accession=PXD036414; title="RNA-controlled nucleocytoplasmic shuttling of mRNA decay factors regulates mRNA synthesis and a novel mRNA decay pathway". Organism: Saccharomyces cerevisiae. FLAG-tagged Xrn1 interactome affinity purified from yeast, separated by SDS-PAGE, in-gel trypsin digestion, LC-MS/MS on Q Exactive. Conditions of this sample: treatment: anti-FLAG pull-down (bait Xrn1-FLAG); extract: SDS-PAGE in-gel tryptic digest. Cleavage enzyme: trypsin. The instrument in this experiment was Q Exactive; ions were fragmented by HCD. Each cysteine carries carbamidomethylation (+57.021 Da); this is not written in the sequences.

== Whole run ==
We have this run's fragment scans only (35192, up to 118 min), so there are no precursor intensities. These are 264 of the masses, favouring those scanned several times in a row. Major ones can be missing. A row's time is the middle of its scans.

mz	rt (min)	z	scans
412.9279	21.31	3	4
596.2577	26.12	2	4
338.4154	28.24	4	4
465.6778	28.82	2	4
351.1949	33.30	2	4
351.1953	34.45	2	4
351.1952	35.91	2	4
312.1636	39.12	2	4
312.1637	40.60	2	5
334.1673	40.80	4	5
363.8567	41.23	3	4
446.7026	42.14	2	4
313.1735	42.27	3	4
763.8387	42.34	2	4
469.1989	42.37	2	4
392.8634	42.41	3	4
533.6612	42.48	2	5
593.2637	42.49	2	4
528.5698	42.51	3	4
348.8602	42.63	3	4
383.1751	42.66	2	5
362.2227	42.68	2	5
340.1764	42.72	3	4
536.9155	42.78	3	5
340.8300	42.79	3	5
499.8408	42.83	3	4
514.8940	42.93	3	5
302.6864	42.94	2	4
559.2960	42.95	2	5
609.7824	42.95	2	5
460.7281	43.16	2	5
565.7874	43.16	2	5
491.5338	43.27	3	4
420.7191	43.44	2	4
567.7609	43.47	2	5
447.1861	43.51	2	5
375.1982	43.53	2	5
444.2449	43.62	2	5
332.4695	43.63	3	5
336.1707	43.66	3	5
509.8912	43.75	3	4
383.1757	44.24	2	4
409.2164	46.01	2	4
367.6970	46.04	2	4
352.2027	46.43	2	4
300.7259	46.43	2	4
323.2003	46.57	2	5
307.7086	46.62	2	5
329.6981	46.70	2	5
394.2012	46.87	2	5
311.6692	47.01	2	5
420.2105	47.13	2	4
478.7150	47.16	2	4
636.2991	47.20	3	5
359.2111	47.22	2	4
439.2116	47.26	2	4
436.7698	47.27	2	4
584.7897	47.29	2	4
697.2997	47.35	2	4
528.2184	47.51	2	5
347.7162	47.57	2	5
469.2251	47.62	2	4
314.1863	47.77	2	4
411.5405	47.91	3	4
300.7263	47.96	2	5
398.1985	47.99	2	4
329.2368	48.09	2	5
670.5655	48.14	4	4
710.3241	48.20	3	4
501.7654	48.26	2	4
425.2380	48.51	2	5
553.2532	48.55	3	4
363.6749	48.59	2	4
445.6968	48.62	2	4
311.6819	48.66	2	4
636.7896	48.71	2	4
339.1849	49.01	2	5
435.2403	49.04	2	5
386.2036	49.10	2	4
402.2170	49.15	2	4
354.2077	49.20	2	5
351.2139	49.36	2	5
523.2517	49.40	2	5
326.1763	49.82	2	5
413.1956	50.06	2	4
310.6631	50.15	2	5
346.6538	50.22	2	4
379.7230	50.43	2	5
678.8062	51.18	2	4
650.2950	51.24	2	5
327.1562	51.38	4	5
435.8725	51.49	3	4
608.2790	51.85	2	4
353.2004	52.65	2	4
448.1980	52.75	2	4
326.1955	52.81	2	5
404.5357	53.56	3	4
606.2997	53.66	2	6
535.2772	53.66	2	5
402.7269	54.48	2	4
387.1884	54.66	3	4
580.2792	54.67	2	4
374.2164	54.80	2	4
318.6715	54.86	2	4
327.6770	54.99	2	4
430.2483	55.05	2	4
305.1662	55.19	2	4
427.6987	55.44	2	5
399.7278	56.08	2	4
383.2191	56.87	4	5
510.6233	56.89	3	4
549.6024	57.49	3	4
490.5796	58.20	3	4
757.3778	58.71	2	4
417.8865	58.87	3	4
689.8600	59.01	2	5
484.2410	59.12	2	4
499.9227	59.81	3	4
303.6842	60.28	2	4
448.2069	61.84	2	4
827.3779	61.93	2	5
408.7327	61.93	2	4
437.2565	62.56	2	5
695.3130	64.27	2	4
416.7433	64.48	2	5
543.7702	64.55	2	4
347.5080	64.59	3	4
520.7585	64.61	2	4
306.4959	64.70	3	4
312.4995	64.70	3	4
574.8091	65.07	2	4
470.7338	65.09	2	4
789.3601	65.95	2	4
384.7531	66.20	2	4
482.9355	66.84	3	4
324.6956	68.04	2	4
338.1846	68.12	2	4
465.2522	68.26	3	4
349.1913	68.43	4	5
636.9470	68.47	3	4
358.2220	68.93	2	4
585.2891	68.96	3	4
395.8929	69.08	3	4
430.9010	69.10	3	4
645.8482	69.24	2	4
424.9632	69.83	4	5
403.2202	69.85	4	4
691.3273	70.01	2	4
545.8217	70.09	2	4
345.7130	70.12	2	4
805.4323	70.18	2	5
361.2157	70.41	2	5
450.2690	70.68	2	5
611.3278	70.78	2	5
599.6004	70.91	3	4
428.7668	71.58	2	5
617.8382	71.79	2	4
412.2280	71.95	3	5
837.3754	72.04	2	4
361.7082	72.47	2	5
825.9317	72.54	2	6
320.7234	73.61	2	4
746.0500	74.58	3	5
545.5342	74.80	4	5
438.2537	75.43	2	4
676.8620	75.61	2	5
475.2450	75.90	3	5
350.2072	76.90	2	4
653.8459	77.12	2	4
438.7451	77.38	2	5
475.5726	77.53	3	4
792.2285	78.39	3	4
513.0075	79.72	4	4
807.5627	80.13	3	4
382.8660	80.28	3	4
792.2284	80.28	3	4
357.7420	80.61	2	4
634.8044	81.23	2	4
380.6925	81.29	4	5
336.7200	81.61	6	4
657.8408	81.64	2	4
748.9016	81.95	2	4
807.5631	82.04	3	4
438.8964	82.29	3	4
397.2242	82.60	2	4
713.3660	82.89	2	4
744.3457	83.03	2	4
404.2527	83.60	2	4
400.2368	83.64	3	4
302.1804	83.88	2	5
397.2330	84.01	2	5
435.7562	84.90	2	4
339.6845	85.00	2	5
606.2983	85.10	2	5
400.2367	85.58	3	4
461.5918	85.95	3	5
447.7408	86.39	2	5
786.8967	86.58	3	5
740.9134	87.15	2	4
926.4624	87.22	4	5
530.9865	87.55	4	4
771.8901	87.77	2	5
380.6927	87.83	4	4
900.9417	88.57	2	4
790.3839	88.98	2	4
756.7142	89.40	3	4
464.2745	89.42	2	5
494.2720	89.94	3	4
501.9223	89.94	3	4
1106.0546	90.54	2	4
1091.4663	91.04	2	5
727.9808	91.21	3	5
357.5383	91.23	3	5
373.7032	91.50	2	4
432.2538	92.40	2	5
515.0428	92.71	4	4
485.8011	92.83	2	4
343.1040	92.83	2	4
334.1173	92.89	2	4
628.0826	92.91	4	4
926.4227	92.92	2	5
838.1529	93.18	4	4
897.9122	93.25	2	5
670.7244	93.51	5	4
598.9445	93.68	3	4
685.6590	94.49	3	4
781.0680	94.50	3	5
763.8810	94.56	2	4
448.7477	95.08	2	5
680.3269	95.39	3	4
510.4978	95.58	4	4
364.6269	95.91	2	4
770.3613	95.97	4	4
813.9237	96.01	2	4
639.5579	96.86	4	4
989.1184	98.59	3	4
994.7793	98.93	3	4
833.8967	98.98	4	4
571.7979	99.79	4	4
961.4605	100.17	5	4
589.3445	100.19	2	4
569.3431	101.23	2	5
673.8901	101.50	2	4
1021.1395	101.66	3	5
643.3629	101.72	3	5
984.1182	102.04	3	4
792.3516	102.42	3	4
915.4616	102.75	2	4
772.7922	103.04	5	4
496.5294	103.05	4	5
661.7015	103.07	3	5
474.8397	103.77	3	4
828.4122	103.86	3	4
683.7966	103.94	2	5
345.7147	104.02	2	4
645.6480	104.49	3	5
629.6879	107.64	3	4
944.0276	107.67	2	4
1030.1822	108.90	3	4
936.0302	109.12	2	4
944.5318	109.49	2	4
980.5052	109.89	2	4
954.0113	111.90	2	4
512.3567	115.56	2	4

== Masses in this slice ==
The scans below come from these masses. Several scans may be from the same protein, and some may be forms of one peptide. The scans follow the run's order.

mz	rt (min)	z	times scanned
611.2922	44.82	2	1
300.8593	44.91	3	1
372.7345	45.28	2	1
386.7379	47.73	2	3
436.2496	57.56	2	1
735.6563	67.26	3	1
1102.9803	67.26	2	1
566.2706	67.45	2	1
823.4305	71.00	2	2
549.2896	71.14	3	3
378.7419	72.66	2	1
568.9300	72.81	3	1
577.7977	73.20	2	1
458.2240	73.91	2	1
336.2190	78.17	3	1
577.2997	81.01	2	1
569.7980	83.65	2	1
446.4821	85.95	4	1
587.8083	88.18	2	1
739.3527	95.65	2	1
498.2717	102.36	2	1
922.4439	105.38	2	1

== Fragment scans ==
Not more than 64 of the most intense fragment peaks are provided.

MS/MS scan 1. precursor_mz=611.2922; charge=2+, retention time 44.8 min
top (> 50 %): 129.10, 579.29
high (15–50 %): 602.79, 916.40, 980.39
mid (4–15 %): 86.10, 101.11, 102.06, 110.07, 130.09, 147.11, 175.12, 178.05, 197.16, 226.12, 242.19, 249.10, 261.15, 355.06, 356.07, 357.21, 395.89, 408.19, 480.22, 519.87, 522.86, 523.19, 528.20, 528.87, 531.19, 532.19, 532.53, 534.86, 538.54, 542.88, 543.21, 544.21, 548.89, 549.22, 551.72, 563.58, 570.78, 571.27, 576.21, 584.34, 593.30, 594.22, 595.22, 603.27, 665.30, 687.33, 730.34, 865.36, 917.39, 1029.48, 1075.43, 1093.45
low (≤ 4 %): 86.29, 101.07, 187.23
Fragment annotation: L/I immonium 86.10; Q immonium 101.07; a(1) 101.11; E immonium 102.06; y(1)-H2O 129.10; y(1)-NH3 130.09; y(1) 147.11; b(2) 242.19; y(2) 261.15; b(3) 357.21; y(3) 408.19; precursor-CH4SO++ 579.29; precursor-NH3++ 602.79; y(5) 665.30; y(6)-CH4SO 730.34; y(7) 865.36; y(8)-CH4SO 916.40; y(8) 980.39; y(9)-CH4SO 1029.48
Possible peptides:
1) KLDAEEQM(ox)NK, probability 99%

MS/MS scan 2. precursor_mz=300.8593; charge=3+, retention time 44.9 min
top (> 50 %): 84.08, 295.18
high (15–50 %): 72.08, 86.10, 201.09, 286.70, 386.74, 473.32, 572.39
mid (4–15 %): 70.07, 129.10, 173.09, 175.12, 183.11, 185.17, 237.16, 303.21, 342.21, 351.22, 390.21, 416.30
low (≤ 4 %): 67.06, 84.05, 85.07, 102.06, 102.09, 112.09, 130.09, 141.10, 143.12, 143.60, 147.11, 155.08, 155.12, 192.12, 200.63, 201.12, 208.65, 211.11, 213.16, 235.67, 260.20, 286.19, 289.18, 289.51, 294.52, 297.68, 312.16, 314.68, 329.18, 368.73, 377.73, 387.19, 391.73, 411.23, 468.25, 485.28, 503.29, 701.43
Fragment annotation: V immonium 72.08; E-H2O immonium 84.05; K-NH3 immonium 84.08; L/I immonium 86.10; E immonium 102.06; R-NH3 immonium 112.09; y(2)-NH3++ 143.60; int AE-CO 173.09; y(1) 175.12; b(2)-NH3 183.11; int AE 201.09; y(3)++ 208.65; y(4)++ 237.16; y(2)-NH3 286.19; y(5)++ 286.70; precursor-NH3+++ 295.18; y(2) 303.21; b(3)-NH3 312.16; b(3) 329.18; y(6)-H2O++ 342.21; y(6)++ 351.22; y(7)-H2O++ 377.73; y(7)++ 386.74; b(4)-NH3 411.23; y(3) 416.30; b(5)-NH3 468.25; y(4) 473.32; b(5) 485.28; y(5) 572.39; y(6) 701.43
Possible peptides:
1) KAEVGLKR, probability 99%

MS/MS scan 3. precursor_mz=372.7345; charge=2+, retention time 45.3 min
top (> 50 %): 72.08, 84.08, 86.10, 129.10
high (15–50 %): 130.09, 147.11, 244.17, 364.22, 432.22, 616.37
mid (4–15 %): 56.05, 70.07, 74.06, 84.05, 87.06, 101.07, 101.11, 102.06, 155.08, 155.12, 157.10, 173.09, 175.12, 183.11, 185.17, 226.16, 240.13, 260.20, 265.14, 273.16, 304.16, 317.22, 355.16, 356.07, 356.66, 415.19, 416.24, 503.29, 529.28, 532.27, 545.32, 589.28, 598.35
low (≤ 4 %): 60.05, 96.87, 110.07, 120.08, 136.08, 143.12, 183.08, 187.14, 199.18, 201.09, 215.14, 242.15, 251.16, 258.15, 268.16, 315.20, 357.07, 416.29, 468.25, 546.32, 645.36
Compared with scan 2, the neutral mass is about 156.10 Da lighter. Shifted by that mass: scan 2's y(2) to 147.11 (y(1) here), y(3) to 260.20 (y(2) here), y(4) to 317.22 (y(3) here), y(6) to 545.32 (y(5) here).
Fragment annotation: V immonium 72.08; E-H2O immonium 84.05; K-NH3 immonium 84.08; L/I immonium 86.10; a(1) 101.11; E immonium 102.06; y(1)-H2O 129.10; y(1)-NH3 130.09; y(1) 147.11; b(2)-NH3 183.11; y(2) 260.20; y(3) 317.22; precursor-NH3++ 364.22; b(5)-NH3 468.25; y(5) 545.32; b(6) 598.35; y(6) 616.37
Possible peptides:
1) KAEVGLK, probability 99%

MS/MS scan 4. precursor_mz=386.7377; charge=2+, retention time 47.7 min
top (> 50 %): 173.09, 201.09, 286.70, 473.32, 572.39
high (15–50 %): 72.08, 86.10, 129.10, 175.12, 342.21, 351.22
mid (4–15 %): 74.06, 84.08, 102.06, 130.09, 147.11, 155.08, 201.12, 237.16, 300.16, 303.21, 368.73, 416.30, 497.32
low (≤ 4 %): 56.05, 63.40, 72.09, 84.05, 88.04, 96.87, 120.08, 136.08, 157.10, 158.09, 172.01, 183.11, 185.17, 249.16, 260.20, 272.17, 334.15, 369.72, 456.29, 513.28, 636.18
Relative to scan 2, this peptide measures about 128.10 Da lighter. The peaks in common include scan 2's y(1), y(2), y(3), y(4), y(4)++, y(5), y(5)++ and y(6)++. Moved by the same mass: that scan's b(3) to 201.09 (b(2) here).
Fragment annotation: V immonium 72.08; E-H2O immonium 84.05; K-NH3 immonium 84.08; L/I immonium 86.10; E immonium 102.06; int VG-CO 129.10; int VG 157.10; y(1)-NH3 158.09; a(2) 173.09; y(1) 175.12; b(2) 201.09; y(4)++ 237.16; y(5)++ 286.70; b(3) 300.16; y(2) 303.21; y(6)-H2O++ 342.21; y(6)++ 351.22; y(3) 416.30; y(4)-NH3 456.29; y(4) 473.32; y(5) 572.39
Possible peptides:
1) AEVGLKR, probability 99%

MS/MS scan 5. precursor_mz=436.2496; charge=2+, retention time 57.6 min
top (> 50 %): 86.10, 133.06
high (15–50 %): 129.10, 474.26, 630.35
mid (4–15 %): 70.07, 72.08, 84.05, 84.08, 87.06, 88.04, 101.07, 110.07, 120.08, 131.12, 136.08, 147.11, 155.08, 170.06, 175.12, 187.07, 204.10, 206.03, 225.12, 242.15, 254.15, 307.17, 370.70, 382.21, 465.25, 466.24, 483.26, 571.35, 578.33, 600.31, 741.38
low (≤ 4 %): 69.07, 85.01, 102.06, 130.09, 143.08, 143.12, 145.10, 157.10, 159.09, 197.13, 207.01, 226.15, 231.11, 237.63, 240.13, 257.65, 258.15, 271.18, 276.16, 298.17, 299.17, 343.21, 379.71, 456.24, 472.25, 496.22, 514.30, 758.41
Fragment annotation: P immonium 70.07; V immonium 72.08; E-H2O immonium 84.05; K-NH3 immonium 84.08; L/I immonium 86.10; Q immonium 101.07; E immonium 102.06; y(1)-H2O 129.10; y(1)-NH3 130.09; y(1) 147.11; int GV 157.10; int VP 197.13; b(2)-NH3 225.12; y(4)++ 237.63; b(2) 242.15; int GVP 254.15; y(2)-H2O 258.15; a(3) 271.18; y(2) 276.16; b(3) 299.17; y(7)-H2O++ 370.70; y(7)++ 379.71; int QGVP 382.21; y(4)-H2O 456.24; y(4) 474.26; b(6)-H2O 578.33; y(6) 630.35; y(7)-NH3 741.38; y(7) 758.41
Possible peptides:
1) IQGVPTEK, probability 99%

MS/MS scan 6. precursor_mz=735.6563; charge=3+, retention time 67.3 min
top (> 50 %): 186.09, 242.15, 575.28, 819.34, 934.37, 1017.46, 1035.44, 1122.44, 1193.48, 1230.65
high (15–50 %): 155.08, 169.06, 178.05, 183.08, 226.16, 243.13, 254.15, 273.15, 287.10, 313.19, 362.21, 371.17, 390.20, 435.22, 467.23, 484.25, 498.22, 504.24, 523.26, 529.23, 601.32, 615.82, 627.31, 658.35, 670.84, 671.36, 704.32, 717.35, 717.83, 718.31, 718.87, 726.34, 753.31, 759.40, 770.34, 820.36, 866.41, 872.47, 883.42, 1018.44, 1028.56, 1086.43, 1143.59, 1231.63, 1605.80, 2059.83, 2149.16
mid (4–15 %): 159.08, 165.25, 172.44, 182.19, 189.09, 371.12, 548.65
Fragment annotation: int AS 159.08; b(2)-NH3 169.06; b(2) 186.09; int ST 189.09; int IE 243.13; int DGN 287.10; b(4) 371.17; y(3) 390.20; b(5)-NH3 467.23; b(5) 484.25; y(4) 504.24; y(5) 575.28; y(6) 704.32; y(13)++ 718.31; b(8)-NH3 753.31; b(8) 770.34; y(7) 819.34; b(9) 883.42; y(8) 934.37; y(10) 1122.44; y(11) 1193.48
Possible peptides:
1) GQANIDGNIEASTDDEANNEK, probability 99%

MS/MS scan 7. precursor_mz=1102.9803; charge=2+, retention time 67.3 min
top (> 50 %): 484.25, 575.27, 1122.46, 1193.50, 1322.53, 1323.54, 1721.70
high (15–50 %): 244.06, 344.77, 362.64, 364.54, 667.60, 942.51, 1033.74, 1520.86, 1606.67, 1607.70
Same neutral mass as scan 6, at another charge and at about the same time. Shared peaks include that scan's b(5), y(5), y(10) and y(11).
Fragment annotation: b(5) 484.25; y(5) 575.27; y(10) 1122.46; y(11) 1193.50; y(12) 1322.53; y(12) 13C 1323.54; y(15) 1606.67; y(16) 1721.70
Possible peptides:
1) GQANIDGNIEASTDDEANNEK, probability 90%

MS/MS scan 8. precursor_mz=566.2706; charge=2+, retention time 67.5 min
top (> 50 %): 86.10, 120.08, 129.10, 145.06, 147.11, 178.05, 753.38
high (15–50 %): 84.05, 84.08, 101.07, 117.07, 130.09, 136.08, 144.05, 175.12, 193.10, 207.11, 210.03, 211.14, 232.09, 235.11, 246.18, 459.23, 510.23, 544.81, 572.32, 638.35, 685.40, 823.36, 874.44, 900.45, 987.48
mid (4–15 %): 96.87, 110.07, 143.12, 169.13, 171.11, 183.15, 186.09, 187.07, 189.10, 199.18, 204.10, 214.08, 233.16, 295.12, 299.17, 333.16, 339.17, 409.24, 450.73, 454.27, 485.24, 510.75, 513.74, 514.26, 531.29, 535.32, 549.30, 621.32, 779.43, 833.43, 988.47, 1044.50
Fragment annotation: Q-NH3 immonium 84.05; K-NH3 immonium 84.08; Q immonium 101.07; a(2) 117.07; F immonium 120.08; y(1)-H2O 129.10; y(1)-NH3 130.09; Y immonium 136.08; b(2) 145.06; y(1) 147.11; a(3) 204.10; int SF-CO 207.11; b(3)-H2O 214.08; b(3) 232.09; int SF 235.11; y(2) 246.18; y(3) 409.24; y(7)++ 450.73; y(8)-H2O++ 485.24; y(9)-H2O++ 513.74; y(5)-NH3 621.32; y(5) 638.35; y(6) 753.38; y(7) 900.45; y(8) 987.48; y(9) 1044.50
Possible peptides:
1) SGSFDQTYVK, probability 99%

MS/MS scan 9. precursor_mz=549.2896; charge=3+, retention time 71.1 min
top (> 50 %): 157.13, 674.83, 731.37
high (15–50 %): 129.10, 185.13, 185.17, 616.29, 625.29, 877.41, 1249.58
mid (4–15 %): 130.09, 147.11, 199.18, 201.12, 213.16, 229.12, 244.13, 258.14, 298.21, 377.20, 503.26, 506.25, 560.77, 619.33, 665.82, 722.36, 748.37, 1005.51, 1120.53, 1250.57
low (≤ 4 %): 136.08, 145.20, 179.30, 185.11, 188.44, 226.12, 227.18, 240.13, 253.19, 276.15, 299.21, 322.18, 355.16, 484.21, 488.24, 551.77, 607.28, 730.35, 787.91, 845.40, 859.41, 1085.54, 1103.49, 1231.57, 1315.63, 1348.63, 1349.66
Fragment annotation: y(1)-H2O 129.10; y(1)-NH3 130.09; y(1) 147.11; a(2) 157.13; b(2) 185.13; int II-CO 199.18; y(2)-NH3 201.12; int II 227.18; int ID 229.12; int EK-H2O 240.13; int KD 244.13; int EK 258.14; y(9)-H2O++ 551.77; y(9)++ 560.77; y(5) 619.33; y(12)-H2O++ 722.36; y(6)-H2O 730.35; y(12)++ 731.37; y(6) 748.37; y(13)++ 787.91; y(7)-H2O 845.40; y(9)-NH3 1103.49; y(9) 1120.53
Possible peptides:
1) AIDIIEKDETWNAK, probability 55%
2) AIIDIEKDETWNAK, probability 30%

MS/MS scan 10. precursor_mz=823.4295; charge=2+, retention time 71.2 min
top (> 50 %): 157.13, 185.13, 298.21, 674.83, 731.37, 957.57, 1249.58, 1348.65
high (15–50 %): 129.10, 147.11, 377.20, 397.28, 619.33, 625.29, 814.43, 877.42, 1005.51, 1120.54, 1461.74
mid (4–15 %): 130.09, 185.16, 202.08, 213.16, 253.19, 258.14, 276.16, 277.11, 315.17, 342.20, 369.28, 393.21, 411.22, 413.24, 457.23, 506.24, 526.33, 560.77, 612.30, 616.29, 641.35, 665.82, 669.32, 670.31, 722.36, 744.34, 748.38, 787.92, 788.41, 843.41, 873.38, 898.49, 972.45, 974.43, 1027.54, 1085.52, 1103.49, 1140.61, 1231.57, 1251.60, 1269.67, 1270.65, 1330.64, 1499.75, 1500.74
Fragment annotation: y(1)-H2O 129.10; y(1)-NH3 130.09; y(1) 147.11; a(2) 157.13; b(2) 185.13; int EK 258.14; b(3) 298.21; y(3)-NH3 315.17; int IID 342.20; b(4) 413.24; b(5) 526.33; y(9)++ 560.77; y(5) 619.33; y(11)-H2O++ 665.82; y(11)++ 674.83; y(12)-H2O++ 722.36; y(12)++ 731.37; y(6) 748.38; y(13)++ 787.92; precursor-H2O++ 814.43; b(8) 898.49; b(9) 1027.54; y(9)-NH3 1103.49; y(9) 1120.54; y(11)-H2O 1330.64; y(11) 1348.65; y(12) 1461.74; b(13) 1499.75
Possible peptides:
1) AIIDIEKDETWNAK, probability 75%

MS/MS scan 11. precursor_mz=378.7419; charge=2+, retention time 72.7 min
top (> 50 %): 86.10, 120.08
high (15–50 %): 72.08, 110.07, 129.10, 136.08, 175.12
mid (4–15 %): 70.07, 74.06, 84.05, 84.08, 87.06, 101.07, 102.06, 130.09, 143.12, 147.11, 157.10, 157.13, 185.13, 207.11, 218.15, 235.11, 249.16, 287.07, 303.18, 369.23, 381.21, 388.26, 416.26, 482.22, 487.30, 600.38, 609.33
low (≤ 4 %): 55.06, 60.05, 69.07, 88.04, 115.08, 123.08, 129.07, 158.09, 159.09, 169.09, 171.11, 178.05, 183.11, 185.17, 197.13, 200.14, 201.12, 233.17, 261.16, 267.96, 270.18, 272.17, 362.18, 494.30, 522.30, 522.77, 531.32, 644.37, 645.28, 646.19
Fragment annotation: V immonium 72.08; L/I immonium 86.10; a(2) 129.10; b(2) 157.10; y(1)-NH3 158.09; y(1) 175.12; b(3) 270.18; y(3) 303.18; y(4) 416.26; y(5) 487.30; y(6) 600.38
Possible peptides:
1) GVLALGAR, probability 98%

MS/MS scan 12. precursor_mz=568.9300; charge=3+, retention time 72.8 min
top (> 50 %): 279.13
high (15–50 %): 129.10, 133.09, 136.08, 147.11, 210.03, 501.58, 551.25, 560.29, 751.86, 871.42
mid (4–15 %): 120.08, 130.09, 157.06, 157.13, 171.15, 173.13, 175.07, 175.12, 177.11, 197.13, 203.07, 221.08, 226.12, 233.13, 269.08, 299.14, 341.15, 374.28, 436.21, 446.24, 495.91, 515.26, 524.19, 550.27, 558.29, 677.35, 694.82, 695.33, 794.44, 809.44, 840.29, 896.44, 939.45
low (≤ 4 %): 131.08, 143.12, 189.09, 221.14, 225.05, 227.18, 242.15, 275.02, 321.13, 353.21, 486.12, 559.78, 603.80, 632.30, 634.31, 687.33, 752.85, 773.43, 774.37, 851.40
Fragment annotation: F immonium 120.08; y(1)-H2O 129.10; y(1)-NH3 130.09; Y immonium 136.08; y(1) 147.11; a(2) 175.07; b(2) 203.07; int DPQ 341.15; y(7)++ 436.21; y(12)+++ 501.58; y(4) 558.29; int PQDKY 632.30; y(5) 687.33; y(11)-NH3++ 694.82; y(12)++ 751.86; y(6) 774.37; y(7) 871.42
Possible peptides:
1) SDPQDKYPSEFYTK, probability 90%

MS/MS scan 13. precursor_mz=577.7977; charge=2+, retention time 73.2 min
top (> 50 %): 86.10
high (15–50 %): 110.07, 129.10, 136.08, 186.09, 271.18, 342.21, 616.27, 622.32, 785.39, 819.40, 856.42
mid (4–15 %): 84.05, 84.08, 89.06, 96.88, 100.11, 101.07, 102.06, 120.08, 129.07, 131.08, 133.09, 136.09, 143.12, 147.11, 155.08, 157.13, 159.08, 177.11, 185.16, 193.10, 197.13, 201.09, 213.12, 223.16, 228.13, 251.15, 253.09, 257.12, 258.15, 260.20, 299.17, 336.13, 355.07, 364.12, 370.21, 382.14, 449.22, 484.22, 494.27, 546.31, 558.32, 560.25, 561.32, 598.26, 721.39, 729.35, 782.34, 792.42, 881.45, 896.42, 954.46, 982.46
Fragment annotation: K-NH3 immonium 84.08; L/I immonium 86.10; a(2) 101.07; b(2) 129.07; y(1)-H2O 129.10; int AS-CO 131.08; Y immonium 136.08; y(1) 147.11; int AS 159.08; b(3) 186.09; y(2) 260.20; a(4) 271.18; b(4) 299.17; a(5) 342.21; b(5) 370.21; y(4) 494.27; y(6)-CH4SO 558.32; y(6) 622.32; y(7)-CH4SO 721.39; y(7) 785.39; y(8)-CH4SO 792.42; y(8) 856.42
Possible peptides:
1) GAGLAYGASM(ox)LK, probability 99%

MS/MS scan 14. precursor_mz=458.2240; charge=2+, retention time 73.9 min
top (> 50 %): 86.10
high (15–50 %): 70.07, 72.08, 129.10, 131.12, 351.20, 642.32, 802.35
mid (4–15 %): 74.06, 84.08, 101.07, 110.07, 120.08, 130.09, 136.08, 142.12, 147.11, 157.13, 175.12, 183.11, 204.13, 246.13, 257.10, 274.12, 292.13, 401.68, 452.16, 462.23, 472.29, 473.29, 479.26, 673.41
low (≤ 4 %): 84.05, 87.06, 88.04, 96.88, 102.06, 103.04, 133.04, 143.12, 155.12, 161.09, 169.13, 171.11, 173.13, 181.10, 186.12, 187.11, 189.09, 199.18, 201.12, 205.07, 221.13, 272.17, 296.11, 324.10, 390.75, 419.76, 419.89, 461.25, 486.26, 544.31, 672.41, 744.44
Fragment annotation: Q-NH3 immonium 84.05; K-NH3 immonium 84.08; L/I immonium 86.10; Q immonium 101.07; F immonium 120.08; y(1)-H2O 129.10; y(1)-NH3 130.09; C(cam) immonium 133.04; Y immonium 136.08; y(1) 147.11; y(2)-H2O 186.12; y(2)-NH3 187.11; y(2) 204.13; a(2) 246.13; b(2) 274.12; int YQ 292.13; int CY-CO 296.11; int CY 324.10; y(3) 351.20; y(6)++ 401.68; int CYQ 452.16; y(4)-H2O 461.25; y(4)-NH3 462.23; y(4) 479.26; y(5) 642.32; y(6) 802.35
Possible peptides:
1) LCYQFGK, probability 99%

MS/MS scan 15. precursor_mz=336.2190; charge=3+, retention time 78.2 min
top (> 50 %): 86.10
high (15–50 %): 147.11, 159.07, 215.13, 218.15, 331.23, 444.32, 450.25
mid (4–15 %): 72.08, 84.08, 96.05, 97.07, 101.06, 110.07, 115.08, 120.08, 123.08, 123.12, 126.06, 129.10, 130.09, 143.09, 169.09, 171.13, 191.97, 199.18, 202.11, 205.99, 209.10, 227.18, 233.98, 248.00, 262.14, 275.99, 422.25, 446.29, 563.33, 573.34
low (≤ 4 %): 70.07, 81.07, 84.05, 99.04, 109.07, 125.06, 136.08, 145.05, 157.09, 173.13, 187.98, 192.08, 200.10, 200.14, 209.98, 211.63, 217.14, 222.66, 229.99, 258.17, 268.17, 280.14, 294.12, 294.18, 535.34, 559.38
Fragment annotation: K-NH3 immonium 84.08; L/I immonium 86.10; H immonium 110.07; y(1)-H2O 129.10; y(1)-NH3 130.09; y(1) 147.11; b(4)++ 169.09; int LI-CO 199.18; y(2)-H2O 200.14; b(2) 209.10; y(2) 218.15; y(4)++ 222.66; int LI 227.18; b(3) 280.14; y(3) 331.23; a(5) 422.25; y(4) 444.32; b(5) 450.25; a(6) 535.34; b(6) 563.33
Possible peptides:
1) AHAGLIILAK, probability 99%

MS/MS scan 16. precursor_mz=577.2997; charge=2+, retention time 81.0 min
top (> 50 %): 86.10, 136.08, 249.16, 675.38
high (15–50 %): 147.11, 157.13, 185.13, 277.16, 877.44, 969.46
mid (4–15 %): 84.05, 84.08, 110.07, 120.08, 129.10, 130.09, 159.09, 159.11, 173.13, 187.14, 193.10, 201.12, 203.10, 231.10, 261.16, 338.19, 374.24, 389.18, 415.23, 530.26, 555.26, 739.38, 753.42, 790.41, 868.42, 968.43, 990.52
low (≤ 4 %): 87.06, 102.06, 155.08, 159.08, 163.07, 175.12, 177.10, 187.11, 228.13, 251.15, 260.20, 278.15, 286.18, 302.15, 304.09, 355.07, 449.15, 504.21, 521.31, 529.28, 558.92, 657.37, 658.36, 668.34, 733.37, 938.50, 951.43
Fragment annotation: K-NH3 immonium 84.08; L/I immonium 86.10; N immonium 87.06; F immonium 120.08; y(1)-H2O 129.10; y(1)-NH3 130.09; Y immonium 136.08; y(1) 147.11; int PG 155.08; int IS-CO 173.13; int IS 201.12; int LN 228.13; a(2) 249.16; y(2) 261.16; b(2) 277.16; y(6)++ 338.19; y(3) 374.24; int PGFL 415.23; y(4) 521.31; int PGFLN 529.28; y(6)-NH3 658.36; y(6) 675.38; y(7) 790.41; y(8) 877.44; y(9) 990.52
Possible peptides:
1) YISDPGFLNK, probability 99%

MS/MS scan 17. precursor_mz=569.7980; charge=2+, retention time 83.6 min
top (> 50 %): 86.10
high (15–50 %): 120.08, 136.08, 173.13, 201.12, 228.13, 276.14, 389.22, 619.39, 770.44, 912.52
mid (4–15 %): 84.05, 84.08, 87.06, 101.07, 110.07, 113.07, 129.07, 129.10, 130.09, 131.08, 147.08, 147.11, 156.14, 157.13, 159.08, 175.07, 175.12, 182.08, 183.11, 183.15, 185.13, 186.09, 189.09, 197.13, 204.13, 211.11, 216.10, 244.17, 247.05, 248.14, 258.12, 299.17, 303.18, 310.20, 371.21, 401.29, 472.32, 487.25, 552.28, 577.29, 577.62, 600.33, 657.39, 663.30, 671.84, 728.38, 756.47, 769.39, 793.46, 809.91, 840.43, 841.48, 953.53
Compared with scan 13, this peptide measures about 16.00 Da lighter. Recurring here: that scan's b(2), b(3), b(4) and y(1). Moved by the same mass: scan 13's y(7) to 769.39, y(8) to 840.43.
Fragment annotation: K-NH3 immonium 84.08; L/I immonium 86.10; a(2) 101.07; b(2) 129.07; y(1)-H2O 129.10; y(1)-NH3 130.09; Y immonium 136.08; y(1) 147.11; b(3) 186.09; int GAS 216.10; b(4) 299.17; y(7) 769.39; y(8) 840.43
Possible peptides:
1) GAGLAYGASMLK, probability 90%

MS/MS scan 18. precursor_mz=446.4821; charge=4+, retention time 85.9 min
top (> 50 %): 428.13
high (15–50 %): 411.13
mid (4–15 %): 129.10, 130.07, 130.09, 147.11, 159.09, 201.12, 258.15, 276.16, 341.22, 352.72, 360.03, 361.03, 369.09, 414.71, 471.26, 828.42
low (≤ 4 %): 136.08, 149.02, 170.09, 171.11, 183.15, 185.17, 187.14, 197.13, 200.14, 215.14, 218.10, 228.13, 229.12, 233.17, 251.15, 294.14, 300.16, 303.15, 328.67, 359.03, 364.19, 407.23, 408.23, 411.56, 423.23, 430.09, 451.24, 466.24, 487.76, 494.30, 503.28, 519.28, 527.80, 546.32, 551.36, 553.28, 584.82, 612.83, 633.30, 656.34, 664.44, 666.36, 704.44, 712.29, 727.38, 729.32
Fragment annotation: y(1)-H2O 129.10; y(1)-NH3 130.09; y(1) 147.11; W immonium 159.09; b(2) 171.11; y(2)-H2O 258.15; y(2) 276.16; b(3) 300.16; y(5)++ 328.67; int NII 341.22; y(6)++ 364.19; y(7)++ 414.71; y(8)++ 471.26; y(4) 519.28; y(9)++ 527.80; y(10)++ 584.82; y(5) 656.34; b(6)-NH3 712.29; y(6) 727.38; b(6) 729.32; y(7) 828.42
Possible peptides:
1) IGEWENIITAHKDEK, probability 99%

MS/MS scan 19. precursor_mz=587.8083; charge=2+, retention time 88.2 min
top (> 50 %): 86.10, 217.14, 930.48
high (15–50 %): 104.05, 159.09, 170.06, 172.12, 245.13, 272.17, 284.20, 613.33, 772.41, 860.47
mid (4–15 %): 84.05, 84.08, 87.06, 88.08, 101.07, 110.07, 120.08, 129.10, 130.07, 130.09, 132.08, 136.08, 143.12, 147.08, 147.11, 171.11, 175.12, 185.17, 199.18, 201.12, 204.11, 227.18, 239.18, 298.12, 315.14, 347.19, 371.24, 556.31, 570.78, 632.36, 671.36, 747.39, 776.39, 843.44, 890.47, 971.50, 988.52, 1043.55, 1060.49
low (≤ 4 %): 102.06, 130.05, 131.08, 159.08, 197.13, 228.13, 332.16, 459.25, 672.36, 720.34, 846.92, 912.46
Fragment annotation: E-H2O immonium 84.05; K-NH3 immonium 84.08; L/I immonium 86.10; Q immonium 101.07; E immonium 102.06; y(1)-H2O 129.10; y(1)-NH3 130.09; y(1) 147.11; W immonium 159.09; b(2)-NH3 298.12; b(2) 315.14; y(3) 347.19; y(6) 632.36; y(7) 747.39; y(8)-NH3 843.44; y(8) 860.47; y(9)-NH3 971.50; y(9) 988.52
Possible peptides:
1) WQLDATLAEK, probability 99%

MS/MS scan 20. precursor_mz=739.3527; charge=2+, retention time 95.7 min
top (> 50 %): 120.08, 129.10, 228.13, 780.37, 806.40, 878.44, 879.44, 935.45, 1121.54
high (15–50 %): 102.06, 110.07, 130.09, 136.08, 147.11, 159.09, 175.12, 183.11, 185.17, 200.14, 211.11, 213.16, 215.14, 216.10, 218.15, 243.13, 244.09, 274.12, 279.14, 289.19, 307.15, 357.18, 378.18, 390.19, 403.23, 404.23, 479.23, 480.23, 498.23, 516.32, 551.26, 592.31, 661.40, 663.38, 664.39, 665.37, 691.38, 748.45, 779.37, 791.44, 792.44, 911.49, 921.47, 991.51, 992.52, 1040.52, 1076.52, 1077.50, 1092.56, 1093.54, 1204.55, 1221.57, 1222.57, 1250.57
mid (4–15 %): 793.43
Fragment annotation: E immonium 102.06; y(1)-H2O 129.10; y(1)-NH3 130.09; y(1) 147.11; W immonium 159.09; a(2) 200.14; b(2)-NH3 211.11; b(2) 228.13; y(2) 307.15; b(3) 357.18; y(3) 378.18; y(4) 479.23; y(5) 592.31; y(6) 691.38; y(7) 806.40; y(8) 935.45; y(9) 1121.54; y(10) 1250.57
Possible peptides:
1) LNEWEDVLTACK, probability 99%

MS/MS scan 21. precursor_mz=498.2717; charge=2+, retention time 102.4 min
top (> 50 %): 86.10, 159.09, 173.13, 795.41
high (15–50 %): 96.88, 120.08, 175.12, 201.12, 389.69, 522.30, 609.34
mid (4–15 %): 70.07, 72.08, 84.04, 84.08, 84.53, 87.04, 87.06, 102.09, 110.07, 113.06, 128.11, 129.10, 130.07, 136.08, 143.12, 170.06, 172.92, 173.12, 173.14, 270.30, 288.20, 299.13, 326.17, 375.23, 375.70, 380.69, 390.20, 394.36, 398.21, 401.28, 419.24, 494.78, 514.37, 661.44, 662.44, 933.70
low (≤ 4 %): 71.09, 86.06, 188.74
Fragment annotation: L/I immonium 86.10; F immonium 120.08; W immonium 159.09; a(2) 173.13; y(1) 175.12; b(2) 201.12; y(2) 288.20; y(3) 375.23; y(6)-NH3++ 389.69; y(6)++ 398.21; y(4) 522.30; y(5) 609.34; y(6) 795.41
Possible peptides:
1) SLWSFSLR, probability 99%

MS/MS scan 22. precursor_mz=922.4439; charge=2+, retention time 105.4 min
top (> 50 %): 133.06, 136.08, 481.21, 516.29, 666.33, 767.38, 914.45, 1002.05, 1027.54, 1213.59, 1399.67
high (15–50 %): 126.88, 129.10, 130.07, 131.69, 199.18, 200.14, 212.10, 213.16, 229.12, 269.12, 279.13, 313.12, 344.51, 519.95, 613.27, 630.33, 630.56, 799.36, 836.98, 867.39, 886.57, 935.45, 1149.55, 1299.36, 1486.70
Fragment annotation: b(4)-H2O 269.12; y(2) 313.12; y(4) 481.21; b(7)-H2O 613.27; y(6) 666.33; y(7) 767.38; y(8) 914.45; y(9) 1027.54; y(11) 1213.59; y(12) 1399.67; y(13) 1486.70
Possible peptides:
1) AAGSASWGELFTGKPAM(ox)F, probability 99%

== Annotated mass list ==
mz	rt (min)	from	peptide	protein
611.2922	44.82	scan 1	KLDAEEQM(ox)NK	UTP21
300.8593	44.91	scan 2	KAEVGLKR	SSB2 (or a close relative)
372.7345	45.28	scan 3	KAEVGLK	SSB2 (or a close relative)
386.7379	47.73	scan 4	AEVGLKR	SSB2 (or a close relative)
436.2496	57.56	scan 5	IQGVPTEK	YOL098C
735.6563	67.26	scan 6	GQANIDGNIEASTDDEANNEK	UTP8
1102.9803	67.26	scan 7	GQANIDGNIEASTDDEANNEK	UTP8
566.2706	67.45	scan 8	SGSFDQTYVK	EMW1
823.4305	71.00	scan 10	AIIDIEKDETWNAK (uncertain)	-
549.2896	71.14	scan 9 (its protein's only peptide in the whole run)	AIDIIEKDETWNAK (uncertain)	REV3, if the peptide is right (rests on one peptide)
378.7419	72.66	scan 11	GVLALGAR	VTS1
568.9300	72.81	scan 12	SDPQDKYPSEFYTK	UTP21
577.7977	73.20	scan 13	GAGLAYGASM(ox)LK	YOL098C
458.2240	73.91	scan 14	LCYQFGK	UTP8
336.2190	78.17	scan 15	AHAGLIILAK	EMW1
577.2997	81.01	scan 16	YISDPGFLNK	UTP8
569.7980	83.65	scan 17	GAGLAYGASMLK	YOL098C
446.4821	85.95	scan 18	IGEWENIITAHKDEK	UTP21
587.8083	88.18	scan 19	WQLDATLAEK	EMW1
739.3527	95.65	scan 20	LNEWEDVLTACK	EMW1
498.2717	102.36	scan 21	SLWSFSLR	UTP21
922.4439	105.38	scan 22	AAGSASWGELFTGKPAM(ox)F	HXT3

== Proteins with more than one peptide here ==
- Scans 1, 12, 18 and 21: 4 peptides of U3 small nucleolar RNA-associated protein 21 (UTP21, Q06078). These scans cover residues 143-156, 374-381, 424-438 and 795-804 of its 939 residues.
- Scans 2, 3 and 4: 3 peptides of Ribosome-associated molecular chaperone SSB2 (SSB2, P40150). These scans cover residues 597-604 of its 613 residues. Each could also come from a close relative.
- Scans 5, 13 and 17: 2 peptides of Uncharacterized protein YOL098C (YOL098C, Q12496). These scans cover residues 345-352 and 867-878 of its 1037 residues.
- Scans 6, 7, 14 and 16: 3 peptides of U3 small nucleolar RNA-associated protein 8 (UTP8, P53276). These scans cover residues 83-103, 277-283 and 496-505 of its 713 residues.
- Scans 8, 15, 19 and 20: 4 peptides of Essential for maintenance of the cell wall protein 1 (EMW1, P42842). These scans cover residues 20-29, 300-309, 510-519 and 719-730 of its 904 residues.